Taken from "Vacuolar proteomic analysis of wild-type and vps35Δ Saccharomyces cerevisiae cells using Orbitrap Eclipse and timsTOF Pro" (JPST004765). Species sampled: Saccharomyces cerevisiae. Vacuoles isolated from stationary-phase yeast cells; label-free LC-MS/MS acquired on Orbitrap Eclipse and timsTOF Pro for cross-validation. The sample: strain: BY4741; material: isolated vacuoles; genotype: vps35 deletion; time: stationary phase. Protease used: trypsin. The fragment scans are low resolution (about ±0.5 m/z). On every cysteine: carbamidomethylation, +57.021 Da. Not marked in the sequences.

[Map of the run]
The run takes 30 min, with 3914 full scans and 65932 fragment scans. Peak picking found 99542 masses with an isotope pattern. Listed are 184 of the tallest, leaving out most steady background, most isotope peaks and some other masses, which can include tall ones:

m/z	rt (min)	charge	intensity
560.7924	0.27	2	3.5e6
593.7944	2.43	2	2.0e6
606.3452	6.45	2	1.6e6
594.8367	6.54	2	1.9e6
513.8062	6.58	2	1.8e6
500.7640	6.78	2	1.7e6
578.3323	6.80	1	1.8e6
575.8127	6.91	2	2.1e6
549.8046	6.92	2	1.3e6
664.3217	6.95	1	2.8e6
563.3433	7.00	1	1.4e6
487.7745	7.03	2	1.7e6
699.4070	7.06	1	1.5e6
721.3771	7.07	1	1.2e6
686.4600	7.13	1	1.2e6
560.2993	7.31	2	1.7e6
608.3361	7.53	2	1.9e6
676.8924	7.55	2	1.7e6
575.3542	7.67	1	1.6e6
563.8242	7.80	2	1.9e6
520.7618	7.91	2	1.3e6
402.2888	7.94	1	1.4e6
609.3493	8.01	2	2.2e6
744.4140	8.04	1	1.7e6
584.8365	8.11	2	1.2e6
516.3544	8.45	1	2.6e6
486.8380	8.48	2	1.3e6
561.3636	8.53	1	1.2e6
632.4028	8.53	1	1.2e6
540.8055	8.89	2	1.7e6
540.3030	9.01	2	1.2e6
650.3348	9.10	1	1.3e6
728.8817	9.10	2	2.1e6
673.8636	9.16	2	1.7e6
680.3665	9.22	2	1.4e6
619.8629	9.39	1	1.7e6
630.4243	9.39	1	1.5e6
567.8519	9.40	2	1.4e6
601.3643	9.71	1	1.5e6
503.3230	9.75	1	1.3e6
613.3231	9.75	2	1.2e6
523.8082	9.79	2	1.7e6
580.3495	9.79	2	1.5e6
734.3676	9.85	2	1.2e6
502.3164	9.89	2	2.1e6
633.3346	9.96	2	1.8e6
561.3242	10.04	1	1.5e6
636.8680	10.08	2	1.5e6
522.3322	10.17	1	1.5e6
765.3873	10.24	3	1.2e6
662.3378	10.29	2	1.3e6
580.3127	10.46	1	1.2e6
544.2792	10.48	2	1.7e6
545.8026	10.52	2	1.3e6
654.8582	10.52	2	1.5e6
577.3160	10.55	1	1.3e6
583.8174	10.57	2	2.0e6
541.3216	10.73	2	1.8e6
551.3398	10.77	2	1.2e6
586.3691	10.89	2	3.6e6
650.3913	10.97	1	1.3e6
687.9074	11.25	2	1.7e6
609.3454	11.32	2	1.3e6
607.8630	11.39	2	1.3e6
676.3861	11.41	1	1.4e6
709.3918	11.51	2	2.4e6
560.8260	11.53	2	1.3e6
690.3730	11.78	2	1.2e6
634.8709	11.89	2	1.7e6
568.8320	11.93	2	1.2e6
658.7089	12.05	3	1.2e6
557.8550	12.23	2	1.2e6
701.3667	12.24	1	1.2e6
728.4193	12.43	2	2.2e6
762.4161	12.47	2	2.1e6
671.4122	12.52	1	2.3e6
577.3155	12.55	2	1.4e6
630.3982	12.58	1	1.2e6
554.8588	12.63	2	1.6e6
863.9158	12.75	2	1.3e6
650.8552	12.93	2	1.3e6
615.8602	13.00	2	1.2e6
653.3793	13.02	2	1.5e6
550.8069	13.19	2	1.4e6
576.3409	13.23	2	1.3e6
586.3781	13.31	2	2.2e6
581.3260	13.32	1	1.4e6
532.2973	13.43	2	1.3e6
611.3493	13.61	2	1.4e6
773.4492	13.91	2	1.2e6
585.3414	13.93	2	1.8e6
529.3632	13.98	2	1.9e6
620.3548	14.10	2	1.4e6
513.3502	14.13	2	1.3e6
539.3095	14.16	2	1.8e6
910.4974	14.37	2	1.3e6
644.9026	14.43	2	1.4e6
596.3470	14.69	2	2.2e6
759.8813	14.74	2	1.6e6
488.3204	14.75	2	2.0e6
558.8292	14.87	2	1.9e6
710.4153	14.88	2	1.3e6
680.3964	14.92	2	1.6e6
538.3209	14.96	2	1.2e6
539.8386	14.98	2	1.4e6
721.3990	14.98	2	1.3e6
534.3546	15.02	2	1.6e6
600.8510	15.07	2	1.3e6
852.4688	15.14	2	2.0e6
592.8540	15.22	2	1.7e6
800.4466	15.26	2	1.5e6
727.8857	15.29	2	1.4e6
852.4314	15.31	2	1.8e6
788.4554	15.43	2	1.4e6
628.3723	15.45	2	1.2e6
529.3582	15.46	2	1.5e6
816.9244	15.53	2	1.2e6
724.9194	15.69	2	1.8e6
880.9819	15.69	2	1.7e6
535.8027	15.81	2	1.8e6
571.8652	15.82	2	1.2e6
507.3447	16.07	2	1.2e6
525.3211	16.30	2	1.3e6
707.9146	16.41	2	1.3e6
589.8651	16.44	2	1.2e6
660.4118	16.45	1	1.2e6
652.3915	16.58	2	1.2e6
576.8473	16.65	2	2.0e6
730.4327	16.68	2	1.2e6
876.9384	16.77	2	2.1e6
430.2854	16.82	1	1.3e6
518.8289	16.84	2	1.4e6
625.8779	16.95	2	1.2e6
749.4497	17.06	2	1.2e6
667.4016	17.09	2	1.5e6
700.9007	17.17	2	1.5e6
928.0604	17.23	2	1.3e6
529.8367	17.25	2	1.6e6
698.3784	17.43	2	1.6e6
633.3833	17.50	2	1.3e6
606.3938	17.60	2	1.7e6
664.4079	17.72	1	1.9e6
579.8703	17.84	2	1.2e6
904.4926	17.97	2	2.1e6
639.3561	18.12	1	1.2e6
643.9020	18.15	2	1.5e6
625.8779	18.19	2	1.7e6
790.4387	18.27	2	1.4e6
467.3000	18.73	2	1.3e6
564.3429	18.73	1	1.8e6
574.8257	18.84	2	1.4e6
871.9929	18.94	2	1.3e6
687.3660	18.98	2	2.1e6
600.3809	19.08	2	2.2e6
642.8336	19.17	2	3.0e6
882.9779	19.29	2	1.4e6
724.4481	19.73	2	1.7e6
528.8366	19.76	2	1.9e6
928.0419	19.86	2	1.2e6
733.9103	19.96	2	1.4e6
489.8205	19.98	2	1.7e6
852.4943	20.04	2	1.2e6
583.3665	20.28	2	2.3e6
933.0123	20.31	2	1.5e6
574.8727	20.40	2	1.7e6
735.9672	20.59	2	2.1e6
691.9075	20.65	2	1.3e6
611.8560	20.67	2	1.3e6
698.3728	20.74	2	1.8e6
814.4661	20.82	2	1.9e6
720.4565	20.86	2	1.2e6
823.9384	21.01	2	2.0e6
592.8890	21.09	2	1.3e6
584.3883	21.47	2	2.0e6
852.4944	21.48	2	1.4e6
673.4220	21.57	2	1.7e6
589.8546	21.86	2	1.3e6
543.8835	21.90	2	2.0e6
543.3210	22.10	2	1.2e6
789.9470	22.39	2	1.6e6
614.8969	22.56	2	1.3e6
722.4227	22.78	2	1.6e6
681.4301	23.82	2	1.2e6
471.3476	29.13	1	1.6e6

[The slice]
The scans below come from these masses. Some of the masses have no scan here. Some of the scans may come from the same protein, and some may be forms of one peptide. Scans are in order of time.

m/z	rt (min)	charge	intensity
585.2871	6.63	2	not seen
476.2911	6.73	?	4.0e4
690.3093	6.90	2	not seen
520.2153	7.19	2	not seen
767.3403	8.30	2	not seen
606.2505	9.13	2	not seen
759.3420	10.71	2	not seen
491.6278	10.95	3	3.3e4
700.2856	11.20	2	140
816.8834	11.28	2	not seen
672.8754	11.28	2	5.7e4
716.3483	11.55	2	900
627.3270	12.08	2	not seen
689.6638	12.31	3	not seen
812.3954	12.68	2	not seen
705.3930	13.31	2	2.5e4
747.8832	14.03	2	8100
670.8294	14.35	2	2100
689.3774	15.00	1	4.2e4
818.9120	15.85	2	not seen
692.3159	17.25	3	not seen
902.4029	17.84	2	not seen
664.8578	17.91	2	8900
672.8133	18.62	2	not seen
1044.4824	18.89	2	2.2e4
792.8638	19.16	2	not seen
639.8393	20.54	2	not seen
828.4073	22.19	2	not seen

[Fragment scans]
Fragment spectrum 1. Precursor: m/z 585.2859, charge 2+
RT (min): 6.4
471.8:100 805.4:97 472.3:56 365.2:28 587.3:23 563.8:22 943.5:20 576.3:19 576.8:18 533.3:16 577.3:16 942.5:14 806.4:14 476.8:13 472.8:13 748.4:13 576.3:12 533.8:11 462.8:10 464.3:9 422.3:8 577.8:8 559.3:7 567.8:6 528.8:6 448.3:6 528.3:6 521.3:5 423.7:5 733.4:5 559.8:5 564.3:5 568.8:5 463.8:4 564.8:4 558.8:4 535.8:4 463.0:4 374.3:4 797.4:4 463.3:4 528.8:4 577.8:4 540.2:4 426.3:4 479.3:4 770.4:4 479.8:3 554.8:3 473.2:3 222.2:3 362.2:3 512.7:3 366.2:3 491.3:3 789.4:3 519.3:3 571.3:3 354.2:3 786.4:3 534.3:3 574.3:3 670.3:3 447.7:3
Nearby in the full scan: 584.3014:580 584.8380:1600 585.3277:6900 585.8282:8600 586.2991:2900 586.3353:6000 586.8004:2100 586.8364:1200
Fragment assignments: 748.4 y7, 805.4 y8 +G, 942.5 y9 +H, 471.8 y9^2, 528.3 y10^2 +I, 365.2 b3 +NIH, 422.3 b4 +G, 479.3 b5 +G, 559.3 y5-17, 462.8 y9-18^2, 366.2 b3 13C, 806.4 y8 13C
Putative IDs:
#1 NIHGGDNSSIR | 99%

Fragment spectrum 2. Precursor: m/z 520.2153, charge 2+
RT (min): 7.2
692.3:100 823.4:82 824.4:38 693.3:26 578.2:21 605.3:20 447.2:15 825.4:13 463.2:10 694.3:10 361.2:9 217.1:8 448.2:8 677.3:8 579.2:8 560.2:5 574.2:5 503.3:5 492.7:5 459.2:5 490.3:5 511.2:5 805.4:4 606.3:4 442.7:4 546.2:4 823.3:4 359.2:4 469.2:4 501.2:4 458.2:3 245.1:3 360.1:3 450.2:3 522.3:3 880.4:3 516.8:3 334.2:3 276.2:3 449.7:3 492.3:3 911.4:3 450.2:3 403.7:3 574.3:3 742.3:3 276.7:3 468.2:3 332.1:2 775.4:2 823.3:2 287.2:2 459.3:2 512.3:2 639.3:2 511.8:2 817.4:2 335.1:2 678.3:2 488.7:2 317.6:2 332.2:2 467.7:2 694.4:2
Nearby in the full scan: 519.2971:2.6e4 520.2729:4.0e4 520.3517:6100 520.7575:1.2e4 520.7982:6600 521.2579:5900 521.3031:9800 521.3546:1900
Fragment assignments: 361.2 y3 +DVK, 490.3 y4 +E, 605.3 y5 +D, 692.3 y6 +S, 823.4 y7 +M, 217.1 b2 +SE, 805.4 y7-18, 606.3 y5 13C, 693.3 y6 13C, 824.4 y7 13C
Putative IDs:
#1 SEMSDEDVK | 98%

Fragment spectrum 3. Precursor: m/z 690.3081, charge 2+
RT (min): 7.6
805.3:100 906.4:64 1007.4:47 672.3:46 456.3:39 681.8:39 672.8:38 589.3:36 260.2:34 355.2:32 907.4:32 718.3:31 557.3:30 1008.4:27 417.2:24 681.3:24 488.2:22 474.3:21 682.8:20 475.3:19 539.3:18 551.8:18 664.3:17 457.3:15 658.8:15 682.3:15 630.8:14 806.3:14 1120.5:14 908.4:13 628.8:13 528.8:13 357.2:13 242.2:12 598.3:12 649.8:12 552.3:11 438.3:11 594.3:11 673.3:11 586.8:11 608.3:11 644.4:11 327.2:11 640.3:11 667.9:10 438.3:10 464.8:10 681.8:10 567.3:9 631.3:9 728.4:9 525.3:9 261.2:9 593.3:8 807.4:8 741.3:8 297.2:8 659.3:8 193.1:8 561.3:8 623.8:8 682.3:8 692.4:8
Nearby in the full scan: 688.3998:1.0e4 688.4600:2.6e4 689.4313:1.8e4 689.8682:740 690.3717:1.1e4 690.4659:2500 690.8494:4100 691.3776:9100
Fragment assignments: 417.2 y3 +HNM[Oxidation], 488.2 y4 +A, 589.3 y5 +T, 718.3 y6 +E, 805.3 y7 +S, 906.4 y8 +T, 1007.4 y9 +T, 1120.5 y10 +L, 260.2 b3 +TGT, 474.3 b5 +LT, 242.2 b3-18, 355.2 b4-18, 456.3 b5-18, 557.3 b6-18, 644.4 b7-18, 681.3 parent-18^2, 457.3 b5-18 13C, 806.3 y7 13C, 907.4 y8 13C, 1008.4 y9 13C
Putative IDs:
#1 TGTLTTSETAHNM[Oxidation] | 98%

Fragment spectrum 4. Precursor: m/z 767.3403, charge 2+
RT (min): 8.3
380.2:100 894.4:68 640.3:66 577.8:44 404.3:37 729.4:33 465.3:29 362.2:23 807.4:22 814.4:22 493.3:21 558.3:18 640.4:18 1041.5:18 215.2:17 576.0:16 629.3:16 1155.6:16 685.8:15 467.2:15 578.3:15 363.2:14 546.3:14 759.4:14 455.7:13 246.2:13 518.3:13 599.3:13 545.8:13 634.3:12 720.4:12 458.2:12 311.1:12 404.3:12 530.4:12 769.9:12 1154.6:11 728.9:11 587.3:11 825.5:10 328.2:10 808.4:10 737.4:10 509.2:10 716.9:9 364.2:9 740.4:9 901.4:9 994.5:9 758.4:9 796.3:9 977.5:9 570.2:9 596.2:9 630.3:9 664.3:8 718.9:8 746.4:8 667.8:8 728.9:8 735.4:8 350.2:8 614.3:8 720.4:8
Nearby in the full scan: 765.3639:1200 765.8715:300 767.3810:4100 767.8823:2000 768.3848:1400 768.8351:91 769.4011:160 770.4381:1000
Fragment assignments: 246.2 y2 +VK, 404.3 y4 +GT, 720.4 y7 +SND, 807.4 y8 +S, 894.4 y9 +S, 1041.5 y10 +M[Oxidation], 1154.6 y11 +I, 577.8 y11^2, 685.8 y13^2 +SE, 380.2 b3 +YSE, 493.3 b4 +I, 640.3 b5 +M[Oxidation], 814.4 b7 +SS, 901.4 b8 +S, 362.2 b3-18, 796.3 b7-18, 465.3 a4, 758.4 parent-18^2, 808.4 y8 13C
Putative IDs:
#1 YSEIM[Oxidation]SSSNDGTVK | 99%

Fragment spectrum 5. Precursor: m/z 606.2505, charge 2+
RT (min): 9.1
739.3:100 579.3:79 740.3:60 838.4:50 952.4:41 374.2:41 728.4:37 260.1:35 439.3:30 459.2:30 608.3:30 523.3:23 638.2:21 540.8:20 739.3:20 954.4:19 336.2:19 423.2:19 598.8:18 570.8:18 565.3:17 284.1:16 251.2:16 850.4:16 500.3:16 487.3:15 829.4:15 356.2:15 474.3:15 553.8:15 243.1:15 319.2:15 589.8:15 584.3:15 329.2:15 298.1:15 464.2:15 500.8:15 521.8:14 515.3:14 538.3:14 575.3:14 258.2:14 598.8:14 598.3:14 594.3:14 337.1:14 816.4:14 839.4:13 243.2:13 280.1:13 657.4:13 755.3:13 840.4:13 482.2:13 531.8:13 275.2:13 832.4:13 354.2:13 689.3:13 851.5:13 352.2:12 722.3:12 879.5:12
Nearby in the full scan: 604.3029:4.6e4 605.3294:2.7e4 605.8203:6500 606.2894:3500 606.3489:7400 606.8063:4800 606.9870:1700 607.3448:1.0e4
Fragment assignments: 579.3 y5, 739.3 y6 +C, 838.4 y7 +V, 952.4 y8 +N, 540.8 y9^2 +Q, 260.1 b2 +MQ, 374.2 b3 +N, 258.2 y2-18, 722.3 y6-17, 243.1 b2-17, 356.2 b3-18, 740.3 y6 13C, 839.4 y7 13C
Putative IDs:
#1 MQNVCGDMTR | 99%

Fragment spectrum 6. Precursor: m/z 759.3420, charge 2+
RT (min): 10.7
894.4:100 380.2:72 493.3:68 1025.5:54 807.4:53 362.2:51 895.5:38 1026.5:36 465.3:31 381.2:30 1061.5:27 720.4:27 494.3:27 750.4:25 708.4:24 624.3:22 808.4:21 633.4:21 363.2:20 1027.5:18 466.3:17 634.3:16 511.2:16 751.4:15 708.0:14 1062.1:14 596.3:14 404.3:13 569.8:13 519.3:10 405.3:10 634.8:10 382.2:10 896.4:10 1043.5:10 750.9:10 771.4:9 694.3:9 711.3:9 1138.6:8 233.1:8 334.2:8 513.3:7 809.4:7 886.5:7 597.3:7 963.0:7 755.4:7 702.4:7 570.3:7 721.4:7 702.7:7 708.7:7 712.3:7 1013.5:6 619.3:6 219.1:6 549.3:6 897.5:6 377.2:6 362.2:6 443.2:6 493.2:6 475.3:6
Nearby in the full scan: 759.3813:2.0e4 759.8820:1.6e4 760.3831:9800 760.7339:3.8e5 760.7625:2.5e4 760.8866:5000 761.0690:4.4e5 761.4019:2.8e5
Against scan 4, the neutral mass is about 16.00 Da lighter. The peaks in common include scan 4's b3, b4, y4, y7, y8 and y9. Shifted by that mass, divided by the ion's charge: scan 4's b5 to 624.3, y10 to 1025.5, y11 to 1138.6, y11^2 to 569.8.
Fragment assignments: 404.3 y4, 519.3 y5 +D, 633.4 y6 +N, 720.4 y7 +S, 807.4 y8 +S, 894.4 y9 +S, 1025.5 y10 +M, 513.3 y10^2, 1138.6 y11 +I, 569.8 y11^2, 380.2 b3 +YSE, 493.3 b4 +I, 624.3 b5 +M, 711.3 b6 +S, 702.4 y7-18, 233.1 b2-18, 362.2 b3-18, 475.3 b4-18, 694.3 b6-17, 465.3 a4, 596.3 a5, 750.4 parent-18^2, 494.3 b4 13C, 721.4 y7 13C, 808.4 y8 13C, 895.5 y9 13C, 1026.5 y10 13C
Putative IDs:
#1 YSEIMSSSNDGTVK | 99%

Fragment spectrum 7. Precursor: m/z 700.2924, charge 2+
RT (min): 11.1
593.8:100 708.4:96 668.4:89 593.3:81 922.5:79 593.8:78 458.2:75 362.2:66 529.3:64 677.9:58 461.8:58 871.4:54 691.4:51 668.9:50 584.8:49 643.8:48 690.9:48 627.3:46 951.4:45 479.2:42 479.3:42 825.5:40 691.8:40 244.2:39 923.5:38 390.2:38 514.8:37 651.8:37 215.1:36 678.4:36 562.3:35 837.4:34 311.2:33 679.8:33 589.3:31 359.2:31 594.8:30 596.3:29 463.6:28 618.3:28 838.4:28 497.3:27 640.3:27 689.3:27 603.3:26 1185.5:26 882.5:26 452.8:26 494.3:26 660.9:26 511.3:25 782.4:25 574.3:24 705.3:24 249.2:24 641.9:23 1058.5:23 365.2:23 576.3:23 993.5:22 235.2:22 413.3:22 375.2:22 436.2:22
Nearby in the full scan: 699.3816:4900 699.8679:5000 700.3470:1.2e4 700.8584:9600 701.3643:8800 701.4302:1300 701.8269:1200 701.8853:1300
Fragment assignments: 365.2 y3 +MSK, 479.2 y4 +N, 837.4 y7 +DNE, 951.4 y8 +N, 1185.5 y10 +FS, 593.3 y10^2, 215.1 b2 +DV, 362.2 b3 +F, 678.4 b6 +SND, 705.3 y6-17, 691.4 parent-18^2
Putative IDs:
#1 DVFSNDNENMSK | 99%

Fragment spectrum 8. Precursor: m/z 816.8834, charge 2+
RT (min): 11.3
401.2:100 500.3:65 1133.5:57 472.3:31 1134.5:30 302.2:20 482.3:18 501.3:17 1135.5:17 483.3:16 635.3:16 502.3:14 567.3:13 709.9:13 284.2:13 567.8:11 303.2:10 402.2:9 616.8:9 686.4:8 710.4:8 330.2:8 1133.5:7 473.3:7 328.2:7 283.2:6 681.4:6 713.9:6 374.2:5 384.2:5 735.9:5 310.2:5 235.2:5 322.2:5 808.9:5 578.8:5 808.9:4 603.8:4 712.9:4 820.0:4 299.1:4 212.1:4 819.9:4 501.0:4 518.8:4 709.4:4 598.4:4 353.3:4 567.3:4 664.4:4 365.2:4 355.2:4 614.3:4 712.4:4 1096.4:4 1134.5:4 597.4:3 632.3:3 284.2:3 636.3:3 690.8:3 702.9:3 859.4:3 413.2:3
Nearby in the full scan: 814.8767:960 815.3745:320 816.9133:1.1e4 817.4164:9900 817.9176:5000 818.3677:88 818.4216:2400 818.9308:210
Fragment assignments: 635.3 y5, 518.8 y9^2, 1133.5 y10 +P, 567.3 y10^2, 616.8 y11^2 +V, 302.2 b3 +ATE, 401.2 b4 +V, 500.3 b5 +V, 597.4 b6 +P, 284.2 b3-18, 482.3 b5-18, 472.3 a5, 402.2 b4 13C, 636.3 y5 13C, 1134.5 y10 13C
Putative IDs:
#1 ATEVVPSSNIDDEEK | 90%

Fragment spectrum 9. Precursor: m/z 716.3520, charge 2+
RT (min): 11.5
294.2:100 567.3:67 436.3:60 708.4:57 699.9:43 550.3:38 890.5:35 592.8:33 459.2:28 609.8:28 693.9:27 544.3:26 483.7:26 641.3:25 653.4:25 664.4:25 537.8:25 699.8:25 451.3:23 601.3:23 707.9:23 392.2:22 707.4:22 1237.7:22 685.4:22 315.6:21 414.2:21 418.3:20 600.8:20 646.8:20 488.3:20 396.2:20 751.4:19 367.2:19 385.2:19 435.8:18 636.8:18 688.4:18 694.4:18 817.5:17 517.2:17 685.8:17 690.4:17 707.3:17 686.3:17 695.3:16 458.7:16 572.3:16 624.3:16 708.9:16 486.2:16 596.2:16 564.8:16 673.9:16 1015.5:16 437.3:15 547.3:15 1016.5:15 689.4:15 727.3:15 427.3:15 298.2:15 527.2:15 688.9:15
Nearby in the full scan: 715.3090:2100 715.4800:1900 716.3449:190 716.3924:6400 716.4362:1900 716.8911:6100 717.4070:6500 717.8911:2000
Fragment assignments: 436.3 y3 +FNR, 664.4 y5 +ID, 751.4 y6 +S, 1237.7 y11, 294.2 b3 +GHV, 567.3 b6 +SSV, 418.3 y3-18, 653.4 a7, 707.4 parent-18^2, 437.3 y3 13C
Putative IDs:
#1 GHVSSVNSIDFNR | 98%

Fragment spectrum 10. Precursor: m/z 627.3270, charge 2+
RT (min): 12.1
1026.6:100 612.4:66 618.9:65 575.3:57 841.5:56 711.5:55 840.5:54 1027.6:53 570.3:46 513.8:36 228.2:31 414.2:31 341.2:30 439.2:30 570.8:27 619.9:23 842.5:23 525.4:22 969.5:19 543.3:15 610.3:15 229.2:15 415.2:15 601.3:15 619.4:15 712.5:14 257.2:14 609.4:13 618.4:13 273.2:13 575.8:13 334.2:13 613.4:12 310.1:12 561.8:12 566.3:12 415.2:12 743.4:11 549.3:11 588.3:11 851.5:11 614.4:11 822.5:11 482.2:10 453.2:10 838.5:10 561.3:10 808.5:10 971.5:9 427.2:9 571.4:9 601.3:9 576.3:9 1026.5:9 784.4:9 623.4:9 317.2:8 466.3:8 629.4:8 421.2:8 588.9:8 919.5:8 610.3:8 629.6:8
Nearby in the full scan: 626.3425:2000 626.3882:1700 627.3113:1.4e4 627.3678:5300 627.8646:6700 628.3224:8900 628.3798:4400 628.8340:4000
Fragment assignments: 341.2 y3 +GHK, 525.4 y5 +AI, 612.4 y6 +S, 711.5 y7 +V, 840.5 y8 +E, 969.5 y9 +E, 1026.6 y10 +G, 513.8 y10^2, 570.3 y11^2 +L, 228.2 b2 +NL, 414.2 b4 +GE, 543.3 b5 +E, 822.5 y8-18, 257.2 a3, 618.4 parent-18^2, 613.4 y6 13C, 712.5 y7 13C, 1027.6 y10 13C
Putative IDs:
#1 NLGEEVSAIGHK | 99%

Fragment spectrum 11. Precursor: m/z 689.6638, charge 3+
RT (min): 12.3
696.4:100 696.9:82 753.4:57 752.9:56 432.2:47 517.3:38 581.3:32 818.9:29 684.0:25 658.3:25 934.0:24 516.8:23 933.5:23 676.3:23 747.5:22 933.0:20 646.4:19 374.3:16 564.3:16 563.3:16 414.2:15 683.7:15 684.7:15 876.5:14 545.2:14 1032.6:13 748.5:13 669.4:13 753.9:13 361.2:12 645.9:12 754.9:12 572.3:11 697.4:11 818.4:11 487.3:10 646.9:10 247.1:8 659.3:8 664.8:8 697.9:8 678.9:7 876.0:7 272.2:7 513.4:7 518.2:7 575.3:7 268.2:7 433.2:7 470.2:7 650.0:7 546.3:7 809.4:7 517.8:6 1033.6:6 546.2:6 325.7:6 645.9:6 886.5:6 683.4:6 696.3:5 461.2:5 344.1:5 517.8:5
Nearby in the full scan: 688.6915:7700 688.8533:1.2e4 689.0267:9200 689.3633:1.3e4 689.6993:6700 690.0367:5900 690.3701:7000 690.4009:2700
Fragment assignments: 272.2 y2 +PR, 513.4 y4 +QI, 325.7 y5^2 +H, 747.5 y6 +P, 374.3 y6^2, 1032.6 y9 +PTS, 516.8 y9^2, 581.3 y10^2 +E, 645.9 y11^2 +E, 696.4 y12^2 +T, 752.9 y13^2 +I, 818.4 y14^2 +M, 876.0 y15^2 +D, 933.0 y16^2 +N, 432.2 b4, 563.3 b5 +M, 676.3 b6 +I, 414.2 b4-18, 545.2 b5-18, 658.3 b6-18, 684.0 parent-18^3, 433.2 b4 13C, 748.5 y6 13C, 1033.6 y9 13C
Putative IDs:
#1 TTNDMITEEPTSPHQIPR | 99%

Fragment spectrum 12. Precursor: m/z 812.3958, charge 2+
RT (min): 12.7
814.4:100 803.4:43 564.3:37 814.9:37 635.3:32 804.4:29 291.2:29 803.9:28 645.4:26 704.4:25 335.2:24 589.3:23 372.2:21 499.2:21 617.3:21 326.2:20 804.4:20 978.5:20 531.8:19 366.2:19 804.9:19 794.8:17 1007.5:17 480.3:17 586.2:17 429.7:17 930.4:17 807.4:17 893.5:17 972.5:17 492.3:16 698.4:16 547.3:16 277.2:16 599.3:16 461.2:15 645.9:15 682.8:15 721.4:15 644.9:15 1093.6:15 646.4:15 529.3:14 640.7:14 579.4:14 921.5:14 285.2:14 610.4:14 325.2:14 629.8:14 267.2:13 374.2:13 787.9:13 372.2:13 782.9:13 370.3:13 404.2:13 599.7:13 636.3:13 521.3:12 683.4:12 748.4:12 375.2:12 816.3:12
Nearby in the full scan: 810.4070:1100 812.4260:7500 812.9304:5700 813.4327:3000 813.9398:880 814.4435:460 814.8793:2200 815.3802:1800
Fragment assignments: 564.3 y5, 635.3 y6 +A, 748.4 y7 +L, 1007.5 y10 +STA, 682.8 y13^2 +DEI, 375.2 b3 +KMD, 617.3 b5 +EI, 704.4 b6 +S, 547.3 y5-17, 599.3 b5-18, 972.5 b9-17, 589.3 a5, 803.4 parent-18^2, 636.3 y6 13C
Putative IDs:
#1 KMDEISTALAENSSK | 99%

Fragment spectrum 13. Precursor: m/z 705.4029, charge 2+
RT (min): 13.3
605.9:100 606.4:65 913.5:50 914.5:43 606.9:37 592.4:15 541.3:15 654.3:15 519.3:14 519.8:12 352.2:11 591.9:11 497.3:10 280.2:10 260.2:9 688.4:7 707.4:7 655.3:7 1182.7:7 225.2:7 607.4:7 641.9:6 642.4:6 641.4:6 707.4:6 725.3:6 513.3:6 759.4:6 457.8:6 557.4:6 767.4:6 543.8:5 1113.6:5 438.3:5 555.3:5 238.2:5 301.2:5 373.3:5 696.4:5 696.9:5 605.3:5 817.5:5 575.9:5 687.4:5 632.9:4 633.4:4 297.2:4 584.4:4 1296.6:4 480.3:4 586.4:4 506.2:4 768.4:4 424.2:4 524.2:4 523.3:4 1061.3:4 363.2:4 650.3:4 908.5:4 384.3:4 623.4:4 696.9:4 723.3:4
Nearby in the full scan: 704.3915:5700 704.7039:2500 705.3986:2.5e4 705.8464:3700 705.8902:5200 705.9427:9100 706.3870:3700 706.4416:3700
Fragment assignments: 260.2 y2 +IK, 373.3 y3 +I, 687.4 y6 +GQE, 913.5 y8 +PE, 1113.6 y10 +SL, 557.4 y10^2, 605.9 y11^2 +P, 641.4 y12^2 +A, 297.2 b3 +KAP, 384.3 b4 +S, 497.3 b5 +L, 723.3 b7 +PE, 908.5 b9 +GQ, 519.3 b10^2 +E, 280.2 b3-17, 480.3 b5-17, 696.4 parent-18^2
Putative IDs:
#1 KAPSLPEGQEIIK | 99%

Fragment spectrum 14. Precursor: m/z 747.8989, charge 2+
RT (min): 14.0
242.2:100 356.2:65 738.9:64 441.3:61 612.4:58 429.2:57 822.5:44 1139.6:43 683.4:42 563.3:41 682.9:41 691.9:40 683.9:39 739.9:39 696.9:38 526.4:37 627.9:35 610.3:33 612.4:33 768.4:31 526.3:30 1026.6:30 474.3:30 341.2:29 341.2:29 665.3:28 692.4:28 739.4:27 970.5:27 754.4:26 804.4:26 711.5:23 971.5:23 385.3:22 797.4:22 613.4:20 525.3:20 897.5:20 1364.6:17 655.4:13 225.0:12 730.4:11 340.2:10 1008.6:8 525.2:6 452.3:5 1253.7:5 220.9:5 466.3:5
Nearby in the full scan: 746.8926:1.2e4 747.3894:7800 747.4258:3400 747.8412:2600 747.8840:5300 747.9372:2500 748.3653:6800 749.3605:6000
Compared with scan 10, this peptide measures about 241.14 Da heavier. Recurring here: scan 10's y3, y5, y6, y7 and y10. Shifted by that mass: scan 10's b4 to 655.4 (b6 here).
Fragment assignments: 341.2 y3 +GHK, 525.3 y5 +AI, 612.4 y6 +S, 711.5 y7 +V, 1026.6 y10 +GEE, 1139.6 y11 +L, 1253.7 y12 +N, 242.2 b2 +IQ, 356.2 b3 +N, 526.4 b5 +LG, 655.4 b6 +E, 970.5 b9 +EVS, 1008.6 y10-18, 1364.6 y13-17, 452.3 b4-17, 441.3 a4, 738.9 parent-18^2, 613.4 y6 13C
Putative IDs:
#1 IQNLGEEVSAIGHK | 99%

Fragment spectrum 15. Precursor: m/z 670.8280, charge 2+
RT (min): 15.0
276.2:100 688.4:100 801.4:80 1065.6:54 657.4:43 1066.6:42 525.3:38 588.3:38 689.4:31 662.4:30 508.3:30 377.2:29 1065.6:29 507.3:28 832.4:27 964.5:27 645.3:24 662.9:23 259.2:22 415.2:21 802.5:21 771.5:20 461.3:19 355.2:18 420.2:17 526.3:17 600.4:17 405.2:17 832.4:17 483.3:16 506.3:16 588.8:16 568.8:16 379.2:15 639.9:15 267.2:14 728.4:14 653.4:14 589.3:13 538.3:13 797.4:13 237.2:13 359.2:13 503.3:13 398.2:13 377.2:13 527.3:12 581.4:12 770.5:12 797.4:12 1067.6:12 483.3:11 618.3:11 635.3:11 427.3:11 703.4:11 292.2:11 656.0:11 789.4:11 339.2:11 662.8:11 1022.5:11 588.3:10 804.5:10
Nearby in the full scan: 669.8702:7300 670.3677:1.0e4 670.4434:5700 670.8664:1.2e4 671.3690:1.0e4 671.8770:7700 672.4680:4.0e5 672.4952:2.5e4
Fragment assignments: 525.3 y4, 688.4 y5 +Y, 801.4 y6 +I, 964.5 y7 +Y, 1065.6 y8 +T, 276.2 b2 +FQ, 377.2 b3 +T, 653.4 b5 +YI, 379.2 y3-18, 507.3 y4-18, 508.3 y4-17, 588.3 y9-18^2, 259.2 b2-17, 359.2 b3-18, 635.3 b5-18, 526.3 y4 13C, 689.4 y5 13C, 802.5 y6 13C
Putative IDs:
#1 FQTYIYQYSK | 99%

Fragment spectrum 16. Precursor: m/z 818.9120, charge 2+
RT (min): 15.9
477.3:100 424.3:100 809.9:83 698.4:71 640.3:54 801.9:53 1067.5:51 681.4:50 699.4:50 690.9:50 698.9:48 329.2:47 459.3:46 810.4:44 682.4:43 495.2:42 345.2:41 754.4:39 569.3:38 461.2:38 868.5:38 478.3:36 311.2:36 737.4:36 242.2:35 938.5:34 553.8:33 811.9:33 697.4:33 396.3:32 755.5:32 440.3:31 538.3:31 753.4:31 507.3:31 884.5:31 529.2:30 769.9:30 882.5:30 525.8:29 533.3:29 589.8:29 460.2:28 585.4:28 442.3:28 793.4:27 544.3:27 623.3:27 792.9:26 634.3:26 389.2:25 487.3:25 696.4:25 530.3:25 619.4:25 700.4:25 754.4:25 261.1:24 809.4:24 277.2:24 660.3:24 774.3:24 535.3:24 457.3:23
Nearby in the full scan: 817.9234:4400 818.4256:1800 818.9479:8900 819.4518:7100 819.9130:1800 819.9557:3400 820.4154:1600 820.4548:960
Fragment assignments: 477.3 y4, 640.3 y5 +Y, 754.4 y6 +N, 938.5 y8 +AL, 1067.5 y9 +E, 698.4 y12^2 +SLQ, 242.2 b2 +LQ, 329.2 b3 +S, 442.3 b4 +L, 623.3 y5-17, 311.2 b3-18, 424.3 b4-18, 681.4 b6-18, 809.9 parent-18^2, 478.3 y4 13C
Putative IDs:
#1 LQSLQEALNYSNEK | 99%

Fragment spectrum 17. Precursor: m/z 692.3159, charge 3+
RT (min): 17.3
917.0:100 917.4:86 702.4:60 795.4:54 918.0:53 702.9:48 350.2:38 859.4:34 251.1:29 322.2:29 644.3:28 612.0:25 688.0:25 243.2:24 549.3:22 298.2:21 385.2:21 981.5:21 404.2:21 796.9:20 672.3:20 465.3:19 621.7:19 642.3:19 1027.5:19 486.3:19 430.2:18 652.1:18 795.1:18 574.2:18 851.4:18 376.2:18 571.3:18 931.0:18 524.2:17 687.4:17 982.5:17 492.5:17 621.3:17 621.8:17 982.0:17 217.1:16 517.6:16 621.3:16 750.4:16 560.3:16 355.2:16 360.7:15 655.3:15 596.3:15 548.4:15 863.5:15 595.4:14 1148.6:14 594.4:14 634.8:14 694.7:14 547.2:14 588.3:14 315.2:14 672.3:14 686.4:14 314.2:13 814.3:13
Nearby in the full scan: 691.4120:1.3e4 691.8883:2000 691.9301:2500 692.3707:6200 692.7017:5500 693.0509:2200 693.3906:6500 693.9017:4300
Fragment assignments: 548.4 y4, 863.5 y7 +GEE, 571.3 y9^2 +DY, 702.4 y11^2 +YV, 795.4 y12^2 +W, 859.4 y13^2 +Q, 917.0 y14^2 +D, 981.5 y15^2 +E, 243.2 b2 +LE, 486.3 b4 +DQ, 672.3 b5 +W, 655.3 b5-17, 612.0 y10-18^2 or y14^3
Putative IDs:
#1 LEDQWYVDYGEESWKK | 99%

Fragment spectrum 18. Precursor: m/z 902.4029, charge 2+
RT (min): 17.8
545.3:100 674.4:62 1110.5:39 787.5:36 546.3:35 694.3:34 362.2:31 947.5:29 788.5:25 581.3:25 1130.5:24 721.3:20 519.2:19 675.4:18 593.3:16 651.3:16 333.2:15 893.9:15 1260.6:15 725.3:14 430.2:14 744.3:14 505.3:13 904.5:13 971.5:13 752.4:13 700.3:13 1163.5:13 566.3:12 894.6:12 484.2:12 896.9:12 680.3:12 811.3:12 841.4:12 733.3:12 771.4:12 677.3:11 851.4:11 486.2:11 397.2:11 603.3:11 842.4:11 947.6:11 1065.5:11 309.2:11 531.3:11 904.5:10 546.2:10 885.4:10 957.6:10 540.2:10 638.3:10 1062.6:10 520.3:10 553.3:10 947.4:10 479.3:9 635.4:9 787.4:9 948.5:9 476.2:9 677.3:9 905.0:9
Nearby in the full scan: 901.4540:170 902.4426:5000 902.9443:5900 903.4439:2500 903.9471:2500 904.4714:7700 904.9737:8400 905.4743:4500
Fragment assignments: 545.3 y4, 674.4 y5 +E, 787.5 y6 +L, 947.5 y7 +C, 1110.5 y8 +Y, 581.3 b5, 694.3 b6 +L, 1130.5 b9 +YCL, 430.2 y3-18, 362.2 b3-18, 677.3 b6-17, 553.3 a5, 546.2 y4 13C, 675.4 y5 13C
Putative IDs:
#1 YTDSNLYCLEPCIR | 90%

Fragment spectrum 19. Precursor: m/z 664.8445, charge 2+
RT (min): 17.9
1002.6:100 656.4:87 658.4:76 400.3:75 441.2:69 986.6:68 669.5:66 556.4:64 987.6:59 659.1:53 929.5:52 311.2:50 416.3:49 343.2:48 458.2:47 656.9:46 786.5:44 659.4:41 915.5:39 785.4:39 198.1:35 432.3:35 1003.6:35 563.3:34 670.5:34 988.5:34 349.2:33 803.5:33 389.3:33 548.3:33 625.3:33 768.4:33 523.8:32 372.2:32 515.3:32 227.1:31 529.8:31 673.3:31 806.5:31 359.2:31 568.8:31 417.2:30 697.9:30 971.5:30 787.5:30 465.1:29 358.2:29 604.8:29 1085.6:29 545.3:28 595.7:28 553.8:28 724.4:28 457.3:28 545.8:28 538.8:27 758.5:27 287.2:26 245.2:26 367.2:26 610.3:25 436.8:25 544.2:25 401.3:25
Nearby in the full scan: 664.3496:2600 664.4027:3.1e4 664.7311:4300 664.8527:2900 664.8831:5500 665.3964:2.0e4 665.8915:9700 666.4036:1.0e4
Fragment assignments: 400.3 y4, 556.4 y6 +GV, 669.5 y7 +L, 986.6 y10 +DSD, 1085.6 y11 +V, 458.2 b4, 545.3 b5 +S, 929.5 b9, 343.2 y3 or b3, 401.3 y4 13C, 670.5 y7 13C
Putative IDs:
#1 WGVDSDLGVGPVK | 99%

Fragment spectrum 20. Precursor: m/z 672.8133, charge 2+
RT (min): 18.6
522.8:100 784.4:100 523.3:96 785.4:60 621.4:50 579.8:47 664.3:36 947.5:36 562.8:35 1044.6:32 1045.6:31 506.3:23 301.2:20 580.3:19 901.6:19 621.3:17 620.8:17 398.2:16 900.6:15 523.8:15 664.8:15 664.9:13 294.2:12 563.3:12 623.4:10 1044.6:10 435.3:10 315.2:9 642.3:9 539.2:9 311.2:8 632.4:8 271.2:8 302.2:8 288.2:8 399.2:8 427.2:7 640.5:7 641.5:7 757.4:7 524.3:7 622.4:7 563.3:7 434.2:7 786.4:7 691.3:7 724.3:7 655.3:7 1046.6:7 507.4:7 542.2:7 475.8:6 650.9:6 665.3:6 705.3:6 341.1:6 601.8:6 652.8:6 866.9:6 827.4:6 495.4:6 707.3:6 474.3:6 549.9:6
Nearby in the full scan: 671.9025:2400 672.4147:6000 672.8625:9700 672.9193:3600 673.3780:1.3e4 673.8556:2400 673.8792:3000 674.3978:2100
Fragment assignments: 288.2 y2 +IR, 435.3 y3 +F, 506.3 y4 +A, 621.4 y5 +D, 311.2 y5^2, 784.4 y6 +Y, 947.5 y7 +Y, 474.3 y7^2, 1044.6 y8 +P, 522.8 y8^2, 579.8 y9^2 +N, 301.2 b3 +DAN, 398.2 b4 +P, 724.3 b6 +YY, 271.2 y2-17, 707.3 b6-17, 507.4 y4 13C, 622.4 y5 13C, 785.4 y6 13C
Putative IDs:
#1 DANPYYDAFIR | 99%

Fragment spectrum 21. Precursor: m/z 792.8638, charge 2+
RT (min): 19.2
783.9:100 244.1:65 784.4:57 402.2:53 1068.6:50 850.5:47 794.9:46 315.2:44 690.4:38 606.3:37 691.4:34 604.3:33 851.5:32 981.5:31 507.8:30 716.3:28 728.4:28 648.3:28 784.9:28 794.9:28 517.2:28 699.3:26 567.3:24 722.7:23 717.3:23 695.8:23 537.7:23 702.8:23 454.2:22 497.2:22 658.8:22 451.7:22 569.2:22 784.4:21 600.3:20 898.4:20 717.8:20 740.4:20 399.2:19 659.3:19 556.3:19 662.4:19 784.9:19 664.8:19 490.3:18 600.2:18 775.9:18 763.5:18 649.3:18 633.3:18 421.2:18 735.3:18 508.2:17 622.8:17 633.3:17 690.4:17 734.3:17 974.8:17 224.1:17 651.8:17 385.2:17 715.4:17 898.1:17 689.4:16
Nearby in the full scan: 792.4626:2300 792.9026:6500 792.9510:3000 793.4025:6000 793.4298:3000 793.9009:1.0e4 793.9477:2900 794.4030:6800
Fragment assignments: 763.5 y6, 850.5 y7 +S, 981.5 y8 +M, 1068.6 y9 +S, 244.1 b2 +DQ, 315.2 b3 +A, 402.2 b4 +S, 517.2 b5 +D, 604.3 b6 +S, 735.3 b7 +M, 385.2 b4-17, 783.9 parent-18^2, 851.5 y7 13C
Putative IDs:
#1 DQASDSMSFNELIK | 99%

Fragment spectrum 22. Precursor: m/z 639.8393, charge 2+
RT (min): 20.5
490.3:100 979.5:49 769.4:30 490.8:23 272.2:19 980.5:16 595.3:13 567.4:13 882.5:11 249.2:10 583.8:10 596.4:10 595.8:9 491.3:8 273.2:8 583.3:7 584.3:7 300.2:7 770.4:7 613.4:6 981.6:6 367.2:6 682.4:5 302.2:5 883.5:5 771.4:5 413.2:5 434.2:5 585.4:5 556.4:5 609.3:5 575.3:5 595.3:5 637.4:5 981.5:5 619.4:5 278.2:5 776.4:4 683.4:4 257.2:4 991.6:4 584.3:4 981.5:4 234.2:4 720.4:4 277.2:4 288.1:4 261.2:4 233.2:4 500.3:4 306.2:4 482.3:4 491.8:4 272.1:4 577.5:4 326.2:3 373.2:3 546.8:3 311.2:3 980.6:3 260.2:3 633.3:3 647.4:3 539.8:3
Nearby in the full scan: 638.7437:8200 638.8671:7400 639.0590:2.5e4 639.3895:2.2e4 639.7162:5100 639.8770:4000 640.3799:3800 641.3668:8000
Fragment assignments: 367.2 y3 +YGK, 567.4 y5 +SI, 682.4 y6 +D, 769.4 y7 +S, 882.5 y8 +I, 979.5 y9 +P, 490.3 y9^2, 300.2 b2 +LW, 272.2 a2, 770.4 y7 13C, 883.5 y8 13C, 980.5 y9 13C
Putative IDs:
#1 LWPISDSIYGK | 99%

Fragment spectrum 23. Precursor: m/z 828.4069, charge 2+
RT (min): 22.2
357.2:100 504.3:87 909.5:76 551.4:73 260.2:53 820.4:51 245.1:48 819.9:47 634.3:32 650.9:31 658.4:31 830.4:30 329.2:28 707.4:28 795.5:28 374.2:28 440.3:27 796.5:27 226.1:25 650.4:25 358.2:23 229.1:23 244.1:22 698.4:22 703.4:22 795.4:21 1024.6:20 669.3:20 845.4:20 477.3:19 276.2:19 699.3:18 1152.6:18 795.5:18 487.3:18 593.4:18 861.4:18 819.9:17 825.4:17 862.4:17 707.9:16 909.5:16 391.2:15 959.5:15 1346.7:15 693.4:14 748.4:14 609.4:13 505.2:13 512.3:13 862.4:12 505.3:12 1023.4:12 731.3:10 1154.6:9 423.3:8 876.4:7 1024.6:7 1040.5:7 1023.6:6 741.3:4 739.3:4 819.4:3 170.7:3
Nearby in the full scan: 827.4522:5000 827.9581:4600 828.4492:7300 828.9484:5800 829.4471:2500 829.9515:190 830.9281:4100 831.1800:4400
Fragment assignments: 260.2 y2 +IK, 423.3 y3 +Y, 551.4 y4 +Q, 698.4 y5 +F, 795.5 y6 +P, 909.5 y7 +N, 1023.4 y8 +N, 512.3 y8^2, 1152.6 y9 +E, 650.4 y10^2 +F, 244.1 b2 +NE, 357.2 b3 +L, 504.3 b4 +F, 861.4 b7 +ENN, 226.1 b2-18, 487.3 b4-17, 329.2 a3, 819.4 parent-18^2, 358.2 b3 13C, 505.2 b4 13C
Putative IDs:
#1 NELFENNPFQYIK | 99%

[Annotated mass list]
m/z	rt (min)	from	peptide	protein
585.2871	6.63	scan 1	NIHGGDNSSIR	MTC5
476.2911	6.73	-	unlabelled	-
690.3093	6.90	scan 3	TGTLTTSETAHNM[Oxidation]	EFT1
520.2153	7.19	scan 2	SEMSDEDVK	EFT1
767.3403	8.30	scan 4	YSEIM[Oxidation]SSSNDGTVK	MTC5
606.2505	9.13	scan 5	MQNVCGDMTR	NBP1
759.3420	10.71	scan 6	YSEIMSSSNDGTVK	MTC5
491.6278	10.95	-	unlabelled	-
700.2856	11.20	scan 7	DVFSNDNENMSK	NBP1
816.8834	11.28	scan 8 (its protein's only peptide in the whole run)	ATEVVPSSNIDDEEK	YOR186W (rests on one peptide)
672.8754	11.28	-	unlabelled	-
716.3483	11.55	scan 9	GHVSSVNSIDFNR	MTC5
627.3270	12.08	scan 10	NLGEEVSAIGHK	MTC5
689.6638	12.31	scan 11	TTNDMITEEPTSPHQIPR	GPH1
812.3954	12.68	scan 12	KMDEISTALAENSSK	PTC7
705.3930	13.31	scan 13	KAPSLPEGQEIIK	ILV3
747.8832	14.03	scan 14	IQNLGEEVSAIGHK	MTC5
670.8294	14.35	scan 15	FQTYIYQYSK	MTC5
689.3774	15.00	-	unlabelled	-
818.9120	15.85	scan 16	LQSLQEALNYSNEK	NBP1
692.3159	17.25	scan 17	LEDQWYVDYGEESWKK	CDC60
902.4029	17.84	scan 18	YTDSNLYCLEPCIR	MTC5
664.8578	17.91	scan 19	WGVDSDLGVGPVK	LRG1
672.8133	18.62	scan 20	DANPYYDAFIR	CDC60
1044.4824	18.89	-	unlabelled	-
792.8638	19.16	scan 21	DQASDSMSFNELIK	MCM4
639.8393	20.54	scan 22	LWPISDSIYGK	MTC5
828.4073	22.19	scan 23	NELFENNPFQYIK	LRG1

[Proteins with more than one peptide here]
- Scans 1, 4, 6, 9, 10, 14, 15, 18 and 22: 8 peptides of Maintenance of telomere capping protein 5 (MTC5, Q03897). These scans cover residues 199-211, 214-227, 337-347, 427-440, 521-534, 943-953 and 1026-1035 of its 1148 residues.
- Scans 2 and 3: 2 peptides of Elongation factor 2 (EFT1, P32324). These scans cover residues 79-87 and 466-478 of its 842 residues.
- Scans 5, 7 and 16: 3 peptides of NAP1-binding protein (NBP1, P52919). These scans cover residues 87-108 and 196-209 of its 319 residues.
- Scans 17 and 20: 2 peptides of Leucine--tRNA ligase, cytoplasmic (CDC60, P26637). These scans cover residues 223-233 and 542-557 of its 1090 residues.
- Scans 19 and 23: 2 peptides of Rho-GTPase-activating protein LRG1 (LRG1, P35688). These scans cover residues 398-410 and 739-751 of its 1017 residues.